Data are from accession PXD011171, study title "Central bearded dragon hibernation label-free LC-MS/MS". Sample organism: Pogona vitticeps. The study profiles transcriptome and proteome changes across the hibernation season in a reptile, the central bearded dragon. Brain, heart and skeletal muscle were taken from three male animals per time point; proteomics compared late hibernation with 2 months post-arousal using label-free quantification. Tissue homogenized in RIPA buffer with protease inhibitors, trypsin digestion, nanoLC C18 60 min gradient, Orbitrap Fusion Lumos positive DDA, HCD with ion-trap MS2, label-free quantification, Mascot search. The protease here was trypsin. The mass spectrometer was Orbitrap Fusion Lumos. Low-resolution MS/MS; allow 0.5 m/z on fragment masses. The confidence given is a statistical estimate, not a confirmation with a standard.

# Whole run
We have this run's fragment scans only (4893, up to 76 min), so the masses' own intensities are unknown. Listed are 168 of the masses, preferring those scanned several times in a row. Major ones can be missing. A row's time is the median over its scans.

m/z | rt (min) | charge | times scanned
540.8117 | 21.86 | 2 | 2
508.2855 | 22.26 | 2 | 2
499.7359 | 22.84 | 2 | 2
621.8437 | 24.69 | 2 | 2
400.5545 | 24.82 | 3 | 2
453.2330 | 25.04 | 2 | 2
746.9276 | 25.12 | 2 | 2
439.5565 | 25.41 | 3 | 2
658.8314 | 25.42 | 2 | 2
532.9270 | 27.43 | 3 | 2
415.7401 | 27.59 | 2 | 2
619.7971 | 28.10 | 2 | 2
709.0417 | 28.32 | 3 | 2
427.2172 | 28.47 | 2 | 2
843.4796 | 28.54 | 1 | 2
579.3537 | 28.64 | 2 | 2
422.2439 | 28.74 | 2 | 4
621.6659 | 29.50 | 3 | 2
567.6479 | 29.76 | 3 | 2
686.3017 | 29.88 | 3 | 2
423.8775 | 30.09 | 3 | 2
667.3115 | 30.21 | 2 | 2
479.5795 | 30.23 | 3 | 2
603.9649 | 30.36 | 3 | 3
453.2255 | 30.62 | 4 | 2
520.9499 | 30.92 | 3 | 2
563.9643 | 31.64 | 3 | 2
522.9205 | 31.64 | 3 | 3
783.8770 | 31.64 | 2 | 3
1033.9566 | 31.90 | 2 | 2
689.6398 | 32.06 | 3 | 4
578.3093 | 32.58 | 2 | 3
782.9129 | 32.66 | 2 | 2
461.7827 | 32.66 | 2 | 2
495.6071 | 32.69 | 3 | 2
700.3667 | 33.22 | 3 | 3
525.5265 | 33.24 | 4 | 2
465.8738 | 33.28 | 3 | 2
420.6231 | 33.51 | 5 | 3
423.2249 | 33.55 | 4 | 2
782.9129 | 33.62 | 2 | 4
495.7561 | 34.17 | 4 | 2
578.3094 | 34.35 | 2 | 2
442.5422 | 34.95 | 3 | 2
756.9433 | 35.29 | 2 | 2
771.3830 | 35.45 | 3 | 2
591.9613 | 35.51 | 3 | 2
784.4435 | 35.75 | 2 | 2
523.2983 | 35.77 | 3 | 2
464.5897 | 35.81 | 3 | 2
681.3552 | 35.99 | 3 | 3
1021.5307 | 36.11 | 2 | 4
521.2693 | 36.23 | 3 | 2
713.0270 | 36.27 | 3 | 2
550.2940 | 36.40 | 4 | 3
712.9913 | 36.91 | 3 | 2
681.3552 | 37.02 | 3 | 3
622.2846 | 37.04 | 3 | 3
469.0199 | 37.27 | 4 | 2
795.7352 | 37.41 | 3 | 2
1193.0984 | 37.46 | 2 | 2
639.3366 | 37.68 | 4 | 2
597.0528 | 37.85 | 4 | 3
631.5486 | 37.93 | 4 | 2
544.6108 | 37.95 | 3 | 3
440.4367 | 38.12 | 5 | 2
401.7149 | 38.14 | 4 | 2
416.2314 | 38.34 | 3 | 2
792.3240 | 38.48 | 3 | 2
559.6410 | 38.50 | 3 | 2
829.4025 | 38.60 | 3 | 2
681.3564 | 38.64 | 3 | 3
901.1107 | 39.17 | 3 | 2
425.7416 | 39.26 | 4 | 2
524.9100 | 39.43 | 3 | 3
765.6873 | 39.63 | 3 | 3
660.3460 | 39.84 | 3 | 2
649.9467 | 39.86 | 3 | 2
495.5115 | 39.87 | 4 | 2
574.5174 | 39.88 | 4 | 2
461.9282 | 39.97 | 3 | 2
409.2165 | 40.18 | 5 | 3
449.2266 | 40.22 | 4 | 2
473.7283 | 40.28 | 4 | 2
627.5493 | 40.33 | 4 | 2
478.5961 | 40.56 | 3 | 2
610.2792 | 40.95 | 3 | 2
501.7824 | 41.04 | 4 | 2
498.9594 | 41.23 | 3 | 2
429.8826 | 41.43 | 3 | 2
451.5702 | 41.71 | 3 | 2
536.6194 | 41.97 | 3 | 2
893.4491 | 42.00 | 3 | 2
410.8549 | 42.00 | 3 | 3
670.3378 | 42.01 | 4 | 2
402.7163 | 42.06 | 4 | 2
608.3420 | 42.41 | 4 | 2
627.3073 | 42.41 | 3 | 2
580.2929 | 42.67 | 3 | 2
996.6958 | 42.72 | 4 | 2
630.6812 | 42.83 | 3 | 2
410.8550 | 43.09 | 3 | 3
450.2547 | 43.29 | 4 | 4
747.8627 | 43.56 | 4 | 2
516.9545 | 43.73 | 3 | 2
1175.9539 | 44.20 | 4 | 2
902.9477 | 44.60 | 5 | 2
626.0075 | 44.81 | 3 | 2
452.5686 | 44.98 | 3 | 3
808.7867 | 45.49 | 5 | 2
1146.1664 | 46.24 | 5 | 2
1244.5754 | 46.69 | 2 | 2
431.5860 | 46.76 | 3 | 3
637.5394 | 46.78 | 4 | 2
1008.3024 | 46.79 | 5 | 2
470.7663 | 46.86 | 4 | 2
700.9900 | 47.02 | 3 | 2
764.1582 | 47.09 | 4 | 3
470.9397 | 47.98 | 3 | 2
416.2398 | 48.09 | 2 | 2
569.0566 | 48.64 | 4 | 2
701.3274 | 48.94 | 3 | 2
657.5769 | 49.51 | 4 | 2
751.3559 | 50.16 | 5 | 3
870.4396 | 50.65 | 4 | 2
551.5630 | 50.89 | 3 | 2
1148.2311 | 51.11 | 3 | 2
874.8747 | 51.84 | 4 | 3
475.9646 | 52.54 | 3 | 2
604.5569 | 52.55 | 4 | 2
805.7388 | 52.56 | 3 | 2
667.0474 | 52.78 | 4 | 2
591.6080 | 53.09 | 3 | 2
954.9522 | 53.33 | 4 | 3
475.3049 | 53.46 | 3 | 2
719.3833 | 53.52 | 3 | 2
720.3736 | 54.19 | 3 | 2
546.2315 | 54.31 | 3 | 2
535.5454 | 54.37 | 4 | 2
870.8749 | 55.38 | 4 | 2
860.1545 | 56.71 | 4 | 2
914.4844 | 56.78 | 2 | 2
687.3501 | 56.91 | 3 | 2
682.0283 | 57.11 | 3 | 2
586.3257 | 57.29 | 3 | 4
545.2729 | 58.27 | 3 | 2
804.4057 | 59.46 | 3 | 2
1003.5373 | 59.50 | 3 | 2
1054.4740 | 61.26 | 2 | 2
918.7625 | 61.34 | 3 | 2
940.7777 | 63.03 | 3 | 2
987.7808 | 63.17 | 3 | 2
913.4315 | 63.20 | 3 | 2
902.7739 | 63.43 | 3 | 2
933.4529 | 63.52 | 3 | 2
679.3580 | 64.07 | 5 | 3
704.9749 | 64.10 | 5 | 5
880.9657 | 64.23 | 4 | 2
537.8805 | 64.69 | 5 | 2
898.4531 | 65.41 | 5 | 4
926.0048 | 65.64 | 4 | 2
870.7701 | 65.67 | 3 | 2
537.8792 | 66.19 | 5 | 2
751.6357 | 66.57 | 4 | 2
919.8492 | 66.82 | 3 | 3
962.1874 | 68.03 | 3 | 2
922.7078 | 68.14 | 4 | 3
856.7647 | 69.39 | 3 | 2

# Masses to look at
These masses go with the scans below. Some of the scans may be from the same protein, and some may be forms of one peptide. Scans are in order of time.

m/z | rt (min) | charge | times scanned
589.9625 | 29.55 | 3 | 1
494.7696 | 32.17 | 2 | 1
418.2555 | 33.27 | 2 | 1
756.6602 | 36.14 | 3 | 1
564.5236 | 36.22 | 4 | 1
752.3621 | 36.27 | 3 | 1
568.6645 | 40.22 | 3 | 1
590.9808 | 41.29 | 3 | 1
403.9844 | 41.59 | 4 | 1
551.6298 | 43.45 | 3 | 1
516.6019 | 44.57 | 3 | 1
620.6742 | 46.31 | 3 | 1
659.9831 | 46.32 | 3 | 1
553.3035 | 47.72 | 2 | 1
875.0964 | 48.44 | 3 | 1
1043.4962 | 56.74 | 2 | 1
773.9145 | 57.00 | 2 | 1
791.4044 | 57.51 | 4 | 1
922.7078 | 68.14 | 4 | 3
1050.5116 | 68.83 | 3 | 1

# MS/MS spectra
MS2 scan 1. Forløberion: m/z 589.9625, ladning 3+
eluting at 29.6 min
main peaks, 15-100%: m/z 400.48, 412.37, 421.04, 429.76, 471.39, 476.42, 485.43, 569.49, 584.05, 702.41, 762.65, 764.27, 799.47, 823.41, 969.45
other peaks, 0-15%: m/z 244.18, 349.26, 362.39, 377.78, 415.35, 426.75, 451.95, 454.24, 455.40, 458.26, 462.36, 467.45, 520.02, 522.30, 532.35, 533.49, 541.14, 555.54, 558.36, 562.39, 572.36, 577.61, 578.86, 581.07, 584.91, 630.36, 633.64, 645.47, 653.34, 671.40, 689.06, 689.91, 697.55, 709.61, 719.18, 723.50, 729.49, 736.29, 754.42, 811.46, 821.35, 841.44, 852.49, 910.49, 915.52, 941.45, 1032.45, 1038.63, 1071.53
Ion assignments:
- y5, 532.35
- y7 +GL, 702.41
- y8 +P, 799.47
- y8++, 400.48
- y11 +GSQ, 1071.53
- b6++, 349.26
- b7 +G, 754.42
- b7++, 377.78
- b8 +S, 841.44
- b9 +Q, 969.45
- b9++, 485.43
- b11++ +PG, 562.39
- b16++, 811.46
- y9-NH3, 910.49
- y9-H2O++, 455.40
- b7-H2O, 736.29
- b8-H2O, 823.41
- b8-H2O++, 412.37
- b9-H2O++, 476.42
- p-H2O+++, 584.05
- y5 isotope, 533.49
Peptide: SSRHTQGSQPGLADQAK
Chance of being right: 99%
Other possibilities: n/a
Protein: SRC kinase signaling inhibitor 1 isoform X1 (SRCIN1, A0A6J0SXU0)

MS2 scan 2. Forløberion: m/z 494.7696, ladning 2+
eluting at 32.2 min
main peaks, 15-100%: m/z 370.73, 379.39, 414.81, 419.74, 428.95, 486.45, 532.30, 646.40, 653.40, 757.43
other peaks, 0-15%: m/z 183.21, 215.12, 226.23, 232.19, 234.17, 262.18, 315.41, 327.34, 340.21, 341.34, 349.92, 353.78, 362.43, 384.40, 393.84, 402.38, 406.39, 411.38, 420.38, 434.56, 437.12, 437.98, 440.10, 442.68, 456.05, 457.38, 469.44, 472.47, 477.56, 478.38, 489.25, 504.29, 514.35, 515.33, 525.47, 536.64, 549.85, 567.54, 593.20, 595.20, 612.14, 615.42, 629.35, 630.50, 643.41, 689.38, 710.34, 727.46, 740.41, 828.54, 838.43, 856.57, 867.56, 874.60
Ion assignments:
- y2 +VN, 232.19
- y4 +PK, 457.38
- y6 +RN, 727.46
- y7 +F, 874.60
- y7++, 437.98
- b2 +NF, 262.18
- b4 +RN, 532.30
- b5 +P, 629.35
- b6 +K, 757.43
- b6++, 379.39
- b7 +V, 856.57
- b7++, 428.95
- y2-NH3, 215.12
- b4-H2O, 514.35
- b4-NH3, 515.33
- b6-NH3, 740.41
- b7-H2O, 838.43
- a2, 234.17
- a4, 504.29
- a7, 828.54
- b5 isotope, 630.50
Peptide: NFRNPKVN
Chance of being right: 95%
Other possibilities: n/a
Protein: phosphopyruvate hydratase (LOC110073260, A0A6J0SSP7)

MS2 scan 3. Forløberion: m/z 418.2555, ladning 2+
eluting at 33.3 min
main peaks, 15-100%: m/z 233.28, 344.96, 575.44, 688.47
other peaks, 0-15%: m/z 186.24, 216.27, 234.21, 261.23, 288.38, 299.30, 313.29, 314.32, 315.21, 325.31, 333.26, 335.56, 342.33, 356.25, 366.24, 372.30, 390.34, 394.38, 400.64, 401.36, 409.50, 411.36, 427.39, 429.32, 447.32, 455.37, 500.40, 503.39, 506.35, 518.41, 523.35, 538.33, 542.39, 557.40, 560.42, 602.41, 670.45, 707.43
Ion assignments:
- y2 +SK, 234.21
- y3 +V, 333.26
- y4 +G, 390.34
- y5 +K, 518.41
- y6 +G, 575.44
- y6++, 288.38
- y7 +L, 688.47
- y7++, 344.96
- b2 +FL, 261.23
- b6, 602.41
- y6-H2O, 557.40
- y7-H2O, 670.45
- b4-NH3, 429.32
- a2, 233.28
- p-H2O++, 409.50
Peptide: FLGKGVSK
Chance of being right: 99%
Other possibilities: n/a
Protein: phosphopyruvate hydratase (LOC110073260, A0A6J0SSP7)

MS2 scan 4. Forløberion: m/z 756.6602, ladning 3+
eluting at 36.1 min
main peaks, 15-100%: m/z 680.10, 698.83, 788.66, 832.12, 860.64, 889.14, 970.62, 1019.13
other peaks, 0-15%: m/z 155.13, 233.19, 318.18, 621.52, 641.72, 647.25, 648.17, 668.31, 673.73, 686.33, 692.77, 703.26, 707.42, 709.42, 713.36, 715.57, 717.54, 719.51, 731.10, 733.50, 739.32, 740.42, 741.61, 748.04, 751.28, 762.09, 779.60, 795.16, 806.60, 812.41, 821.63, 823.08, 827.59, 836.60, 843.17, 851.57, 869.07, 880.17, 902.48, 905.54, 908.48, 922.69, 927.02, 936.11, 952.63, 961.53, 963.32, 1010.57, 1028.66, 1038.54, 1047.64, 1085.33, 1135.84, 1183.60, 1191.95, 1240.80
Ion assignments:
- y14++, 621.52
- y18++, 788.66
- y19++ +S, 832.12
- y20++ +G, 860.64
- y21++ +G, 889.14
- y22++ +Y, 970.62
- y23++ +P, 1019.13
- y23+++, 680.10
- y24+++ +G, 698.83
- y21-H2O++, 880.17
- y24++ or b25++, 1047.64
Peptide: SSGPYGGSGGGYGGSGSGSSYGGGRR
Chance of being right: 90%
Other possibilities: n/a
Protein: Heterogeneous nuclear ribonucleoprotein A1 isoform X1 (HNRNPA1, A0A6J0SUQ6)

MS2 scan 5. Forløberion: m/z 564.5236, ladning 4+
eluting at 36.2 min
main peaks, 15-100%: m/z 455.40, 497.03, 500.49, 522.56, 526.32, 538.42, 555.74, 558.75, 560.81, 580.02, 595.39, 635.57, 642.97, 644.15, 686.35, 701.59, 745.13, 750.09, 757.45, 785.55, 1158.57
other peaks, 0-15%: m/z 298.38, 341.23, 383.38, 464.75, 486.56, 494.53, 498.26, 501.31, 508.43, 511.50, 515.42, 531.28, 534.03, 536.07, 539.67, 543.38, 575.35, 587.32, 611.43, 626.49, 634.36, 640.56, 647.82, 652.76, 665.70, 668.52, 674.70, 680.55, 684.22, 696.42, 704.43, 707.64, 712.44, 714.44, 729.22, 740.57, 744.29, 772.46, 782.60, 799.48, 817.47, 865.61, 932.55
Ion assignments:
- y6, 575.35
- y7 +E, 704.43
- y8 +L, 817.47
- y9 +D, 932.55
- y10++ +E, 531.28
- y11 +P, 1158.57
- y11++, 580.02
- y13++ +DQ, 701.59
- y14++ +P, 750.09
- y14+++, 500.49
- y15++ +A, 785.55
- y16++ +C[+57.0215], 865.61
- b5, 455.40
- b6 +A, 526.32
- b8 +C[+57.0215]A, 757.45
- y8-H2O, 799.48
- b4-NH3, 341.23
- b6-H2O, 508.43
Peptide: AKASPAC[+57.0215]APDQPEDLEGSRGAK
Chance of being right: 99%
Other possibilities: n/a
Protein: Nardilysin (NRDC, A0ABM5G7T0)

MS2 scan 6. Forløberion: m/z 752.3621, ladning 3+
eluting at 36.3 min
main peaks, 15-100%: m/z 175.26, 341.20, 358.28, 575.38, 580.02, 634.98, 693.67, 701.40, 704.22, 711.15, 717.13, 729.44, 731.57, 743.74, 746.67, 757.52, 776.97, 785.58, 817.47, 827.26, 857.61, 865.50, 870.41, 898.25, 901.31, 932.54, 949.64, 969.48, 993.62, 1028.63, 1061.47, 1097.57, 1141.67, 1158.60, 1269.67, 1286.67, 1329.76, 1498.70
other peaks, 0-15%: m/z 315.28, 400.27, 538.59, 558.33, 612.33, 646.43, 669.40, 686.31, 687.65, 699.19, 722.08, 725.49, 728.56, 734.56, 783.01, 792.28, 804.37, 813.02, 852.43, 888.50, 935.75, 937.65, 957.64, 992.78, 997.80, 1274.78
Same neutral mass as scan 5, in a different charge state and at about the same time. Shared peaks include that scan's y6, y8, y9, y11, y11++, y13++, y15++ and y16++.
Ion assignments:
- y6, 575.38
- y8 +LE, 817.47
- y9 +D, 932.54
- y10 +E, 1061.47
- y11 +P, 1158.60
- y11++, 580.02
- y12 +Q, 1286.67
- y13++ +D, 701.40
- y14 +P, 1498.70
- y15++ +A, 785.58
- y16++ +C[+57.0215], 865.50
- y17++ +A, 901.31
- y18++ +P, 949.64
- y20++ +AS, 1028.63
- b4, 358.28
- b7 +PAC[+57.0215], 686.31
- b8 +A, 757.52
- b10 +PD, 969.48
- b11 +Q, 1097.57
- y6-NH3, 558.33
- y12-NH3, 1269.67
- y12-H2O++, 634.98
- b4-NH3, 341.20
- b7-NH3, 669.40
- a8, 729.44
- p-H2O+++, 746.67
Peptide: AKASPAC[+57.0215]APDQPEDLEGSRGAK
Chance of being right: 99%
Other possibilities: n/a
Protein: Nardilysin (NRDC, A0ABM5G7T0)

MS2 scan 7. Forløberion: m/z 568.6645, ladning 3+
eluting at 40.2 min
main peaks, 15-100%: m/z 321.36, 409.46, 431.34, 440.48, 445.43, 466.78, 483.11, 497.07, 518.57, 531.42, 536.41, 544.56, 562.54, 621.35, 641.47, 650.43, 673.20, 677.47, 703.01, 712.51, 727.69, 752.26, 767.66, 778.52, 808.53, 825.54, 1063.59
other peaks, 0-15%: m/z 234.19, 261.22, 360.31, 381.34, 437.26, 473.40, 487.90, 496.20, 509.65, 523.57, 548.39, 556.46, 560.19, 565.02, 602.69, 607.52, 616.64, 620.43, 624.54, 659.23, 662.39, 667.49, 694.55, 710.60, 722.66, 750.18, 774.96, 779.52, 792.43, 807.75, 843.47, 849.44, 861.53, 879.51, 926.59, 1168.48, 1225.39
Ion assignments:
- y2 +NK, 261.22
- y3 +V, 360.31
- y4 +L, 473.40
- y5 +A, 544.56
- y6 +P, 641.47
- y6++, 321.36
- y7 +A, 712.51
- y8 +I, 825.54
- y9 +T, 926.59
- y13++, 703.01
- y14++ +E, 767.66
- b4, 437.26
- b5 +V, 536.41
- b6 +N, 650.43
- b7 +K, 778.52
- b8 +T, 879.51
- b8++, 440.48
- b9++ +I, 497.07
- b10 +A, 1063.59
- b12++ +PA, 616.64
- b13++ +L, 673.20
- b14++ +V, 722.66
- b8-H2O, 861.53
- b8-H2O++, 431.34
- b9-H2O++, 487.90
- b12-H2O++, 607.52
Peptide: AVEHVNKTIAPALVNK
Chance of being right: 99%
Other possibilities: n/a
Protein: phosphopyruvate hydratase (LOC110073260, A0A6J0SSP7)

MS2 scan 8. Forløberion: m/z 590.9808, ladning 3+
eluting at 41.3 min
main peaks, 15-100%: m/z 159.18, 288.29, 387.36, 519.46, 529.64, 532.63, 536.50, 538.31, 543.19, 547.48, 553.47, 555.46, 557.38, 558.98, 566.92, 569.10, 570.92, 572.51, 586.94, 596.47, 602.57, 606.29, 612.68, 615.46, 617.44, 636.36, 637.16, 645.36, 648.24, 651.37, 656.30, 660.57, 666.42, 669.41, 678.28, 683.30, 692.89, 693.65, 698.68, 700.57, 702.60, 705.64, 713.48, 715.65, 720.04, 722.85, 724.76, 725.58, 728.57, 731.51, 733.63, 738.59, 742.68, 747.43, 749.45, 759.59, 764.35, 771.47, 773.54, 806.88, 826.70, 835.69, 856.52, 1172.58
Ion assignments:
- y6, 728.57
- y7 +K, 856.52
- y9++ +SK, 536.50
- y11++ +VT, 636.36
- y12++ +I, 692.89
- y13++ +V, 742.68
- y14++ +E, 806.88
- y15++ +G, 835.69
- b2 +TG, 159.18
- b3 +E, 288.29
- b4 +V, 387.36
- b7 +IVT, 700.57
- b14++, 747.43
- b14-H2O++, 738.59
- y10++ or b11++, 586.94
- y10 or b11, 1172.58
Peptide: TGEVIVTSKKESSFMK
Chance of being right: 99%
Other possibilities: n/a
Protein: SRC kinase signaling inhibitor 1 isoform X1 (SRCIN1, A0A6J0SXU0)

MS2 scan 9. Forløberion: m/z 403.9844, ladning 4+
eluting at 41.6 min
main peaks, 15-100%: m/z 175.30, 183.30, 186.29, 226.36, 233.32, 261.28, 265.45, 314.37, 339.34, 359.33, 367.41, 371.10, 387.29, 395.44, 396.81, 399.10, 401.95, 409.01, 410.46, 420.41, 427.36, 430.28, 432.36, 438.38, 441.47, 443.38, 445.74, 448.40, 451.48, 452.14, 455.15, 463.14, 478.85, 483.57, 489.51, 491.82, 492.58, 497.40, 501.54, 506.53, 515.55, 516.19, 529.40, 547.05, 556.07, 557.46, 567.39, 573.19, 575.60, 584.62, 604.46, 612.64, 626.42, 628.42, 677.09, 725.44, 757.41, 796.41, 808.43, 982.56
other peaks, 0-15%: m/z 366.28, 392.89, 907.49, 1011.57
Ion assignments:
- y4, 497.40
- y5 +E, 626.42
- y6 +V, 725.44
- y7 +A, 796.41
- y7++, 399.10
- y8++ +K, 463.14
- y9 +S, 1011.57
- y9++, 506.53
- y10++ +V, 556.07
- y11++ +G, 584.62
- y14+++ +LGK, 489.51
- a2, 233.32
- y2 or b2, 261.28
- y13++ or b13++, 677.09
Peptide: FLGKGVSKAVEHVNK
Chance of being right: 99%
Other possibilities: n/a
Protein: phosphopyruvate hydratase (LOC110073260, A0A6J0SSP7)

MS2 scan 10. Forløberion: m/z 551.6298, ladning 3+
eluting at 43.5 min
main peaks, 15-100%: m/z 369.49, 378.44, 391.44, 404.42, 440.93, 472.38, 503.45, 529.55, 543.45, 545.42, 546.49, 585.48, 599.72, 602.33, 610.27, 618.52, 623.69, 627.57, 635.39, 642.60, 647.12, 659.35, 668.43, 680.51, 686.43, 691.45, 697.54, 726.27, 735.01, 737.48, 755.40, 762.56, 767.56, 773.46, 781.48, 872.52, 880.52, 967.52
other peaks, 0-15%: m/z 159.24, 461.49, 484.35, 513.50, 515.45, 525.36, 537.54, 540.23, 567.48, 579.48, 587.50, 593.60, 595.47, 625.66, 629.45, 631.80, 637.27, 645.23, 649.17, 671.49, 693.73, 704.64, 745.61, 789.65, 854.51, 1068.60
Ion assignments:
- y3 +KEK, 404.42
- y4 +V, 503.45
- y5 +D, 618.52
- y6 +Y, 781.48
- y6++, 391.44
- y7 +V, 880.52
- y7++, 440.93
- y8 +S, 967.52
- y8++, 484.35
- y9 +T, 1068.60
- y11++ +DI, 649.17
- b4, 472.38
- b5 +I, 585.48
- b6 +T, 686.43
- b7 +S, 773.46
- b8 +V, 872.52
- b11++ +YDV, 625.66
- b6-H2O, 668.43
- b7-H2O, 755.40
- b7-H2O++, 378.44
- b8-H2O, 854.51
Peptide: KVEDITSVYDVKEK
Chance of being right: 99%
Other possibilities: n/a
Protein: Calcium/calmodulin-dependent protein kinase type 1B (PNCK, A0A6J0TRE1)

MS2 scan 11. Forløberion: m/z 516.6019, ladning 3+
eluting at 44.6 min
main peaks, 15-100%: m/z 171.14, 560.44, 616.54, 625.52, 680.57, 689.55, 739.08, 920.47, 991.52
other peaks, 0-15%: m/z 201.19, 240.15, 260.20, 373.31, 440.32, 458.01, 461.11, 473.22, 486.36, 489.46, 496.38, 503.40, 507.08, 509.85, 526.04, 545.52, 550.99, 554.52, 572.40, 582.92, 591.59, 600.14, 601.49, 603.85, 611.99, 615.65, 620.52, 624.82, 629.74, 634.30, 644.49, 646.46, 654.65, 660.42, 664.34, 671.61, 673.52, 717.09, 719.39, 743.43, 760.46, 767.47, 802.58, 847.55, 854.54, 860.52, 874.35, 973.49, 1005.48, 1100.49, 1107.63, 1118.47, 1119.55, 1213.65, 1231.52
Ion assignments:
- y2 +LK, 260.20
- y3 +L, 373.31
- y4 +L, 486.36
- y5 +C[+57.0215], 646.46
- y6 +N, 760.46
- y7 +C[+57.0215], 920.47
- y8 +A, 991.52
- y8++, 496.38
- y9 +K, 1119.55
- y9++, 560.44
- y10++ +E, 624.82
- y11++ +E, 689.55
- y12++ +V, 739.08
- b2 +AV, 171.14
- y6-NH3, 743.43
- y11-H2O++, 680.57
Peptide: AVEEKAC[+57.0215]NC[+57.0215]LLLK
Chance of being right: 99%
Other possibilities: n/a
Protein: phosphopyruvate hydratase (LOC110073260, A0A6J0SSP7)

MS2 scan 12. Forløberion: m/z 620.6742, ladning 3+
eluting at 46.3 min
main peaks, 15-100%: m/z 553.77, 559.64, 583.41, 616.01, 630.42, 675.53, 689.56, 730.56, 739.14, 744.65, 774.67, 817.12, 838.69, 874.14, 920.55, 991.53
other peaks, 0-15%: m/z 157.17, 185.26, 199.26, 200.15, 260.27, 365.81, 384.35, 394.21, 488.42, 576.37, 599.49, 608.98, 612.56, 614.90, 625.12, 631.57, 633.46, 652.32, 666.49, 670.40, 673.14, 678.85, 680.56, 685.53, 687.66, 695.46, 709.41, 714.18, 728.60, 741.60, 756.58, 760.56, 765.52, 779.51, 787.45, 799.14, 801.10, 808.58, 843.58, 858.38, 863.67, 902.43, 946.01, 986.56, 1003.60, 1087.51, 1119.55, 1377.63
Against scan 11, the neutral mass is about 312.22 Da heavier. The peaks in common include that scan's y2, y6, y7, y8, y9, y10++, y11++ and y12++.
Ion assignments:
- y2 +LK, 260.27
- y6, 760.56
- y7 +C[+57.0215], 920.55
- y8 +A, 991.53
- y9 +K, 1119.55
- y10++ +E, 625.12
- y11 +E, 1377.63
- y11++, 689.56
- y12++ +V, 739.14
- y13++ +A, 774.67
- y14++ +K, 838.69
- y14+++, 559.64
- y15++ +A, 874.14
- y15+++, 583.41
- b2 +IA, 185.26
- b4 +KA, 384.35
- b6 +VE, 612.56
- b7 +E, 741.60
- b12++, 687.66
- b13++ +L, 744.65
- b14++ +L, 801.10
- y7-H2O, 902.43
- y10-H2O++, 616.01
- y11-H2O++, 680.56
- y13-H2O++, 765.52
- b12-H2O++, 678.85
- p-H2O+++, 614.90
Peptide: IAKAVEEKAC[+57.0215]NC[+57.0215]LLLK
Chance of being right: 99%
Other possibilities: n/a
Protein: phosphopyruvate hydratase (LOC110073260, A0A6J0SSP7)

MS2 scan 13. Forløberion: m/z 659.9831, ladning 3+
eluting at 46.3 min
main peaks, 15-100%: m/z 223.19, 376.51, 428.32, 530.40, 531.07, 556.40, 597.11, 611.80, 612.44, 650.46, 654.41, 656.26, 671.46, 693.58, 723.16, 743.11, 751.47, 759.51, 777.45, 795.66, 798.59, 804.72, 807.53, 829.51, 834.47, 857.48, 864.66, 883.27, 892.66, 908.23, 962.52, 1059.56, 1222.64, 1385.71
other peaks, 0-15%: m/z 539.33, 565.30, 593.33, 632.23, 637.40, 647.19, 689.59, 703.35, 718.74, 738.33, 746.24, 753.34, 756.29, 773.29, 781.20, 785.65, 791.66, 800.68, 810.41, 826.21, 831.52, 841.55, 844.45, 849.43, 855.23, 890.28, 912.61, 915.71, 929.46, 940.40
Ion assignments:
- y4, 428.32
- y5 +Q, 556.40
- y6 +D, 671.46
- y7 +Y, 834.47
- y8 +K, 962.52
- y9 +P, 1059.56
- y9++, 530.40
- y10 +Y, 1222.64
- y10++, 611.80
- y11 +Y, 1385.71
- y11++, 693.58
- y12++ +V, 743.11
- y14++ +DQ, 864.66
- y15++ +S, 908.23
- b5, 593.33
- b6 +Y, 756.29
- y5-NH3, 539.33
- b6-H2O, 738.33
- a2, 223.19
- a5, 565.30
Peptide: YSDQVYYPKYDQPVGR
Chance of being right: 99%
Other possibilities: n/a
Protein: Major prion protein homolog (LOC110075183, A0A6J0T6X8)

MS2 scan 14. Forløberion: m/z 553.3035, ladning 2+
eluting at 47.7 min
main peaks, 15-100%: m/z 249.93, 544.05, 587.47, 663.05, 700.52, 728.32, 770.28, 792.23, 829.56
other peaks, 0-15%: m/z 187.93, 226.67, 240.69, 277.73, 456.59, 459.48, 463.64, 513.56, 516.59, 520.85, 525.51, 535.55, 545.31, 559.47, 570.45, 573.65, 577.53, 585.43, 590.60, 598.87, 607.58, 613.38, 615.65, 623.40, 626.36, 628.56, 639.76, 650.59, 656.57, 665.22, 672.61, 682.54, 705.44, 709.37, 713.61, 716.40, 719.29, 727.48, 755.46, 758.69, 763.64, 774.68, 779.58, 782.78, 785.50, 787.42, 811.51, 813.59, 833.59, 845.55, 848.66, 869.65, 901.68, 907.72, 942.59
Ion assignments:
- y4, 459.48
- y5 +Q, 587.47
- y6 +L, 700.52
- y7 +E, 829.56
- y8 +I, 942.59
Peptide: YIELQNGIR
Chance of being right: 90%
Other possibilities: n/a
Protein: Nardilysin (NRDC, A0ABM5G7T0)

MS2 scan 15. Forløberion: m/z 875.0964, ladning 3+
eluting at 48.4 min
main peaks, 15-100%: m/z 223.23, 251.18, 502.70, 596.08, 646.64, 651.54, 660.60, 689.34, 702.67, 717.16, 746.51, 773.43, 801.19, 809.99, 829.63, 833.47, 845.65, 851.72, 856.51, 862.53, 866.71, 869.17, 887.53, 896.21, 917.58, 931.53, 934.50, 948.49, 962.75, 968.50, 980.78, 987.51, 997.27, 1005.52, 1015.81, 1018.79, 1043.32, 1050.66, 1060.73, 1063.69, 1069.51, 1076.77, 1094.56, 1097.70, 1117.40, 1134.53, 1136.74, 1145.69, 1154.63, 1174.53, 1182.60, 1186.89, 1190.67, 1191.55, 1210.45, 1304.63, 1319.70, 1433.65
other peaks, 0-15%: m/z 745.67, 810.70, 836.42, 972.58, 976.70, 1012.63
Ion assignments:
- y6, 689.34
- y7 +G, 746.51
- y8 +S, 833.47
- y9 +T, 934.50
- y10 +A, 1005.52
- y11 +E, 1134.53
- y12 +G, 1191.55
- y13 +I, 1304.63
- y14 +E, 1433.65
- y16++ +GE, 810.70
- y23++, 1136.74
- y25+++ +IT, 829.63
- b2 +HI, 251.18
- b12, 1190.67
- b12++, 596.08
- b13 +E, 1319.70
- b13++, 660.60
- b16++ +IGE, 809.99
- b17++ +A, 845.65
- b18++ +T, 896.21
- b22++, 1060.73
- b25++ +NGK, 1210.45
- y12-NH3, 1174.53
- y22-H2O++, 1063.69
- b13-H2O++, 651.54
- b17-H2O++, 836.42
- a2, 223.23
- b14++ or y14++, 717.16
- b15++ or b23+++, 745.67
- p-H2O+++, 869.17
Peptide: HITKLGPGAEGEEIGEATSGGQNGKW
Chance of being right: 99%
Other possibilities: n/a
Protein: Calcium/calmodulin-dependent protein kinase type 1B (PNCK, A0A6J0TRE1)

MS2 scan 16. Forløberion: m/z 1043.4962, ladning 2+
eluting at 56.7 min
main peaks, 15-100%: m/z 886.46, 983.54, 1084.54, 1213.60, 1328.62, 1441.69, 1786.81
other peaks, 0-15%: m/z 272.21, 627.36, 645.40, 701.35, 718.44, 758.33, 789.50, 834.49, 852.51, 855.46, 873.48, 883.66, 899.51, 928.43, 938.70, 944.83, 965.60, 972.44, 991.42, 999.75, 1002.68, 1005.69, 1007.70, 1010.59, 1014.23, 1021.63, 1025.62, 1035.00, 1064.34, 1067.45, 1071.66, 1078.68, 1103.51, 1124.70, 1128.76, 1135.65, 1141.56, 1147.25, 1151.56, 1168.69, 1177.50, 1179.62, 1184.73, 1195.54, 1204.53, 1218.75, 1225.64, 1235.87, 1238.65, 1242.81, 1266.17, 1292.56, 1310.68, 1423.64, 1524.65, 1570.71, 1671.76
Ion assignments:
- y6, 718.44
- y7 +A, 789.50
- y8 +P, 886.46
- y9 +P, 983.54
- y10 +T, 1084.54
- y11 +E, 1213.60
- y12 +D, 1328.62
- y13 +L, 1441.69
- y14 +E, 1570.71
- y15 +T, 1671.76
- y16 +D, 1786.81
- b5, 645.40
- b6 +L, 758.33
- b7 +D, 873.48
- b9 +ET, 1103.51
- b13, 1524.65
- y6-NH3, 701.35
- y10-NH3, 1067.45
- y11-H2O, 1195.54
- y12-H2O, 1310.68
- y13-H2O, 1423.64
- b5-H2O, 627.36
- b7-H2O, 855.46
- a2, 272.21
Peptide: WLDTELDETPPARPVTDM
Chance of being right: 99%
Other possibilities: n/a
Protein: NADH dehydrogenase [ubiquinone] 1 alpha subcomplex subunit 9, mitochondrial (NDUFA9, A0A6J0V008)

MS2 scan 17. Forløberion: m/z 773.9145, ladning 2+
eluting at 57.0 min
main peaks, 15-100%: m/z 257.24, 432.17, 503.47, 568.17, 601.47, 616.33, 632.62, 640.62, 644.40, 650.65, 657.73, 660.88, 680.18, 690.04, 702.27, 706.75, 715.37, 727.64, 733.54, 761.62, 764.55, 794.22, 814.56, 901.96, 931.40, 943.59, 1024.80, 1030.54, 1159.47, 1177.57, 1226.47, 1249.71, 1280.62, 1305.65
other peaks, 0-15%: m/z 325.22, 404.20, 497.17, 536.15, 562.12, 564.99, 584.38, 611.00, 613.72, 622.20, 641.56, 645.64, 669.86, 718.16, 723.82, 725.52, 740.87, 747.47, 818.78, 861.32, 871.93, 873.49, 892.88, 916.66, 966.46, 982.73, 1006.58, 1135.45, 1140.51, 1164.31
Ion assignments:
- y3 +QER, 432.17
- y4 +A, 503.47
- y5 +L, 616.33
- y6 +V, 715.37
- y7 +V, 814.56
- y8 +E, 943.59
- y9 +S, 1030.54
- y10 +F, 1177.57
- y12 +GA, 1305.65
- b10, 931.40
Peptide: LGAGAFSEVVLAQER
Chance of being right: 99%
Other possibilities: n/a
Protein: Calcium/calmodulin-dependent protein kinase type 1B (PNCK, A0A6J0TRE1)

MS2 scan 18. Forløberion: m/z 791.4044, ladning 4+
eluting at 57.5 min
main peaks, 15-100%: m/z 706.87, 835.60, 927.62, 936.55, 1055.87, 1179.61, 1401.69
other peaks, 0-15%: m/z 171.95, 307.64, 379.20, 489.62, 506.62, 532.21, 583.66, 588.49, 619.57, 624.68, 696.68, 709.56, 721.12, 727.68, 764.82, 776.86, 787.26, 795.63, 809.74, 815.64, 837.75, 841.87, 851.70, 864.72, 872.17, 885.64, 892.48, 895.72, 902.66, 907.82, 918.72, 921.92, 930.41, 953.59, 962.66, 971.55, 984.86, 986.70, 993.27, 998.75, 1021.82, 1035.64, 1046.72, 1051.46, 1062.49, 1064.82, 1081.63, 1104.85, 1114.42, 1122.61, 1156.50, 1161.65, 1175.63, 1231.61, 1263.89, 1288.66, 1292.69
Ion assignments:
- y4, 506.62
- y5 +L, 619.57
- y7 +ES, 835.60
- y8 +T, 936.55
- y9 +V, 1035.64
- y10 +S, 1122.61
- y11 +G, 1179.61
- y12 +I, 1292.69
- y19++, 1051.46
- b8, 902.66
- b9 +C[+57.0215], 1062.49
- b10 +L, 1175.63
- b11 +L, 1288.66
- b12 +L, 1401.69
- b15++ +KVN, 872.17
- b19++, 1064.82
- b20++ +V, 1114.42
- y11-H2O, 1161.65
- b19-H2O++, 1055.87
Peptide: AVEEKAC[+57.0215]NC[+57.0215]LLLKVNQIGSVTESLQAC[+57.0215]K
Chance of being right: 99%
Other possibilities: n/a
Protein: phosphopyruvate hydratase (LOC110073260, A0A6J0SSP7)

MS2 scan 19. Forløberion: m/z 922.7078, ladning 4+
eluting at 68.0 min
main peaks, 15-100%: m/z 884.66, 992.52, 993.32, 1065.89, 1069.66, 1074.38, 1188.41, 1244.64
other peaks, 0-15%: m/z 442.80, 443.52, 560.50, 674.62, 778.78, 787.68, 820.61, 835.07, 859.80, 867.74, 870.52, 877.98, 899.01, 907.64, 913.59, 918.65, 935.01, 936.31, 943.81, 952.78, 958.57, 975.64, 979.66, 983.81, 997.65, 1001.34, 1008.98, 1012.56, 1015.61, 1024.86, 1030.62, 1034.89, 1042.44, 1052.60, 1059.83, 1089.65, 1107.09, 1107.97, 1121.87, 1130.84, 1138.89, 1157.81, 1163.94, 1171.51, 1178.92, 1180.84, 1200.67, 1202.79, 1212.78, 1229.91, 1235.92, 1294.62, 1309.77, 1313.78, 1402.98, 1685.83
Ion assignments:
- y4, 560.50
- y5 +N, 674.62
- y7 +PI, 884.66
- y8 +Q, 1012.56
- y9 +G, 1069.66
- y10 +M, 1200.67
- y11 +I, 1313.78
- b10, 1015.61
- b15++, 778.78
- b16++ +L, 835.07
- b17++ +A, 870.52
- b18++ +E, 935.01
- b19++ +D, 992.52
- b20++ +Y, 1074.38
- b21++ +L, 1130.84
- b22++ +D, 1188.41
- b23++ +I, 1244.64
- b26++ +MGQ, 1402.98
- y9-NH3, 1052.60
- y19-H2O++, 1107.97
- b10-H2O, 997.65
- b23-H2O++, 1235.92
- p-H2O++++, 918.65
Peptide: VFNGSGKPIDRGPMVLAEDYLDIMGQPINPQC[+57.0215]R
Chance of being right: 99%
Other possibilities: n/a
Protein: Vacuolar proton pump subunit B (ATP6V1B2, A0A6J0V6W8)

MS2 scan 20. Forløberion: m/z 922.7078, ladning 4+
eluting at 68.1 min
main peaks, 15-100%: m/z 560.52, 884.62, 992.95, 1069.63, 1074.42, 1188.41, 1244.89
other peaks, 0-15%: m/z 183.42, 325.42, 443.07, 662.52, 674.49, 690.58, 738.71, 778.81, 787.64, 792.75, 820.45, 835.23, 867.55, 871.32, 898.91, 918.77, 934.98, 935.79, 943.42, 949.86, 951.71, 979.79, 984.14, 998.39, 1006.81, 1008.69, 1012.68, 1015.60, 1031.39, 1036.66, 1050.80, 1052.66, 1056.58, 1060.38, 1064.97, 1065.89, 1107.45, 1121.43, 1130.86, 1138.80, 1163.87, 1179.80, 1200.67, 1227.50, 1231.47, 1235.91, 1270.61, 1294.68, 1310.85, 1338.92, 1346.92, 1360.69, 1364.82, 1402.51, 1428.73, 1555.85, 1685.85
The same precursor as scan 19 and at about the same time. The peaks in common include that scan's b23++, b26++, y4, y5, y7, y8, y9 and y10.
Ion assignments:
- y4, 560.52
- y5 +N, 674.49
- y7 +PI, 884.62
- y7++, 443.07
- y8 +Q, 1012.68
- y9 +G, 1069.63
- y10 +M, 1200.67
- y12 +DI, 1428.73
- b7, 690.58
- b10 +PID, 1015.60
- b15++, 778.81
- b16++ +L, 835.23
- b19++ +AED, 992.95
- b20++ +Y, 1074.42
- b21++ +L, 1130.86
- b22++ +D, 1188.41
- b23++ +I, 1244.89
- b25++ +MG, 1338.92
- b26++ +Q, 1402.51
- y7-NH3, 867.55
- y9-NH3, 1052.66
- b23-H2O++, 1235.91
Peptide: VFNGSGKPIDRGPMVLAEDYLDIMGQPINPQC[+57.0215]R
Chance of being right: 99%
Other possibilities: n/a
Protein: Vacuolar proton pump subunit B (ATP6V1B2, A0A6J0V6W8)

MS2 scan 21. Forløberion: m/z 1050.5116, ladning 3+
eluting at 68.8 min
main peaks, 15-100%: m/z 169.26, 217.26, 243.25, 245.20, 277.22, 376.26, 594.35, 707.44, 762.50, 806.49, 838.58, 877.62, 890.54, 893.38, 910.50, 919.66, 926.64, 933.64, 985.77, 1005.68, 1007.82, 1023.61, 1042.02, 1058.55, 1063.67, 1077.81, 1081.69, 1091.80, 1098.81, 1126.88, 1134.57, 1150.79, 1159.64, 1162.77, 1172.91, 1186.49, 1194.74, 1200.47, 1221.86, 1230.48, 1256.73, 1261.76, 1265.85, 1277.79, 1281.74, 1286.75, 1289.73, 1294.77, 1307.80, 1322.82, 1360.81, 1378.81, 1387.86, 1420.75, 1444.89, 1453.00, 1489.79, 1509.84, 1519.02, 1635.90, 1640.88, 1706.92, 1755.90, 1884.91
Ion assignments:
- y3 +DEL, 376.26
- y13, 1420.75
- y21++, 1172.91
- y23++ +EV, 1286.75
- y27++, 1519.02
- b2 +IM, 245.20
- b6, 707.44
- b7 +V, 806.49
- b8 +A, 877.62
- b10 +EQ, 1134.57
- b23++, 1256.73
- b25++ +MM, 1387.86
- b27++ +DE, 1509.84
- a2, 217.26
Peptide: IMGEFEVAEQPEQKINKGADLLAMMDEL
Chance of being right: 90%
Other possibilities: n/a
Protein: Protein OSCP1 isoform X1 (OSCP1, A0ABM5ET58)

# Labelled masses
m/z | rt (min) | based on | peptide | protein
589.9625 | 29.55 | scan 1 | SSRHTQGSQPGLADQAK | SRCIN1
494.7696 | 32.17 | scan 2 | NFRNPKVN | phosphopyruvate hydratase (A0A6J0SSP7)
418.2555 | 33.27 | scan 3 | FLGKGVSK | phosphopyruvate hydratase (A0A6J0SSP7)
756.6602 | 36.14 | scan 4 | SSGPYGGSGGGYGGSGSGSSYGGGRR | HNRNPA1
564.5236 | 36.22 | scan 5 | AKASPAC[+57.0215]APDQPEDLEGSRGAK | NRDC
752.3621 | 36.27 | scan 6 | AKASPAC[+57.0215]APDQPEDLEGSRGAK | NRDC
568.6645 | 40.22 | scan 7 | AVEHVNKTIAPALVNK | phosphopyruvate hydratase (A0A6J0SSP7)
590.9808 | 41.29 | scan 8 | TGEVIVTSKKESSFMK | SRCIN1
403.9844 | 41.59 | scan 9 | FLGKGVSKAVEHVNK | phosphopyruvate hydratase (A0A6J0SSP7)
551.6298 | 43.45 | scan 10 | KVEDITSVYDVKEK | PNCK
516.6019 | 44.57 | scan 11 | AVEEKAC[+57.0215]NC[+57.0215]LLLK | phosphopyruvate hydratase (A0A6J0SSP7)
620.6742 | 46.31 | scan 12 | IAKAVEEKAC[+57.0215]NC[+57.0215]LLLK | phosphopyruvate hydratase (A0A6J0SSP7)
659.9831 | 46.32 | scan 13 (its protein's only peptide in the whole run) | YSDQVYYPKYDQPVGR | Major prion protein homolog (A0A6J0T6X8) (rests on one peptide)
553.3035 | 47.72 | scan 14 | YIELQNGIR | NRDC
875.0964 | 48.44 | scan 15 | HITKLGPGAEGEEIGEATSGGQNGKW | PNCK
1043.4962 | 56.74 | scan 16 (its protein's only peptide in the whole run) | WLDTELDETPPARPVTDM | NDUFA9 (rests on one peptide)
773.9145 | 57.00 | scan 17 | LGAGAFSEVVLAQER | PNCK
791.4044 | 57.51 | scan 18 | AVEEKAC[+57.0215]NC[+57.0215]LLLKVNQIGSVTESLQAC[+57.0215]K | phosphopyruvate hydratase (A0A6J0SSP7)
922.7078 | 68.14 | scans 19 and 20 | VFNGSGKPIDRGPMVLAEDYLDIMGQPINPQC[+57.0215]R | ATP6V1B2
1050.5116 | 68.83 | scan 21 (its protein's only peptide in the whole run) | IMGEFEVAEQPEQKINKGADLLAMMDEL | OSCP1 (rests on one peptide)

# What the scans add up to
- Scans 1 and 8: 2 peptides of SRC kinase signaling inhibitor 1 isoform X1 (SRCIN1, A0A6J0SXU0). These scans cover residues 98-114 and 1017-1032 of its 1668 residues.
- Scans 2, 3, 7, 9, 11, 12 and 18: 7 peptides of phosphopyruvate hydratase (LOC110073260, A0A6J0SSP7). These scans cover residues 96-119, 367-397 and 466-473 of its 473 residues.
- Scans 5, 6 and 14: 2 peptides of Nardilysin (NRDC, A0ABM5G7T0). These scans cover residues 62-83 and 129-137 of its 1161 residues.
- Scans 10, 15 and 17: 3 peptides of Calcium/calmodulin-dependent protein kinase type 1B (PNCK, A0A6J0TRE1). These scans cover residues 10-38 and 312-337 of its 337 residues.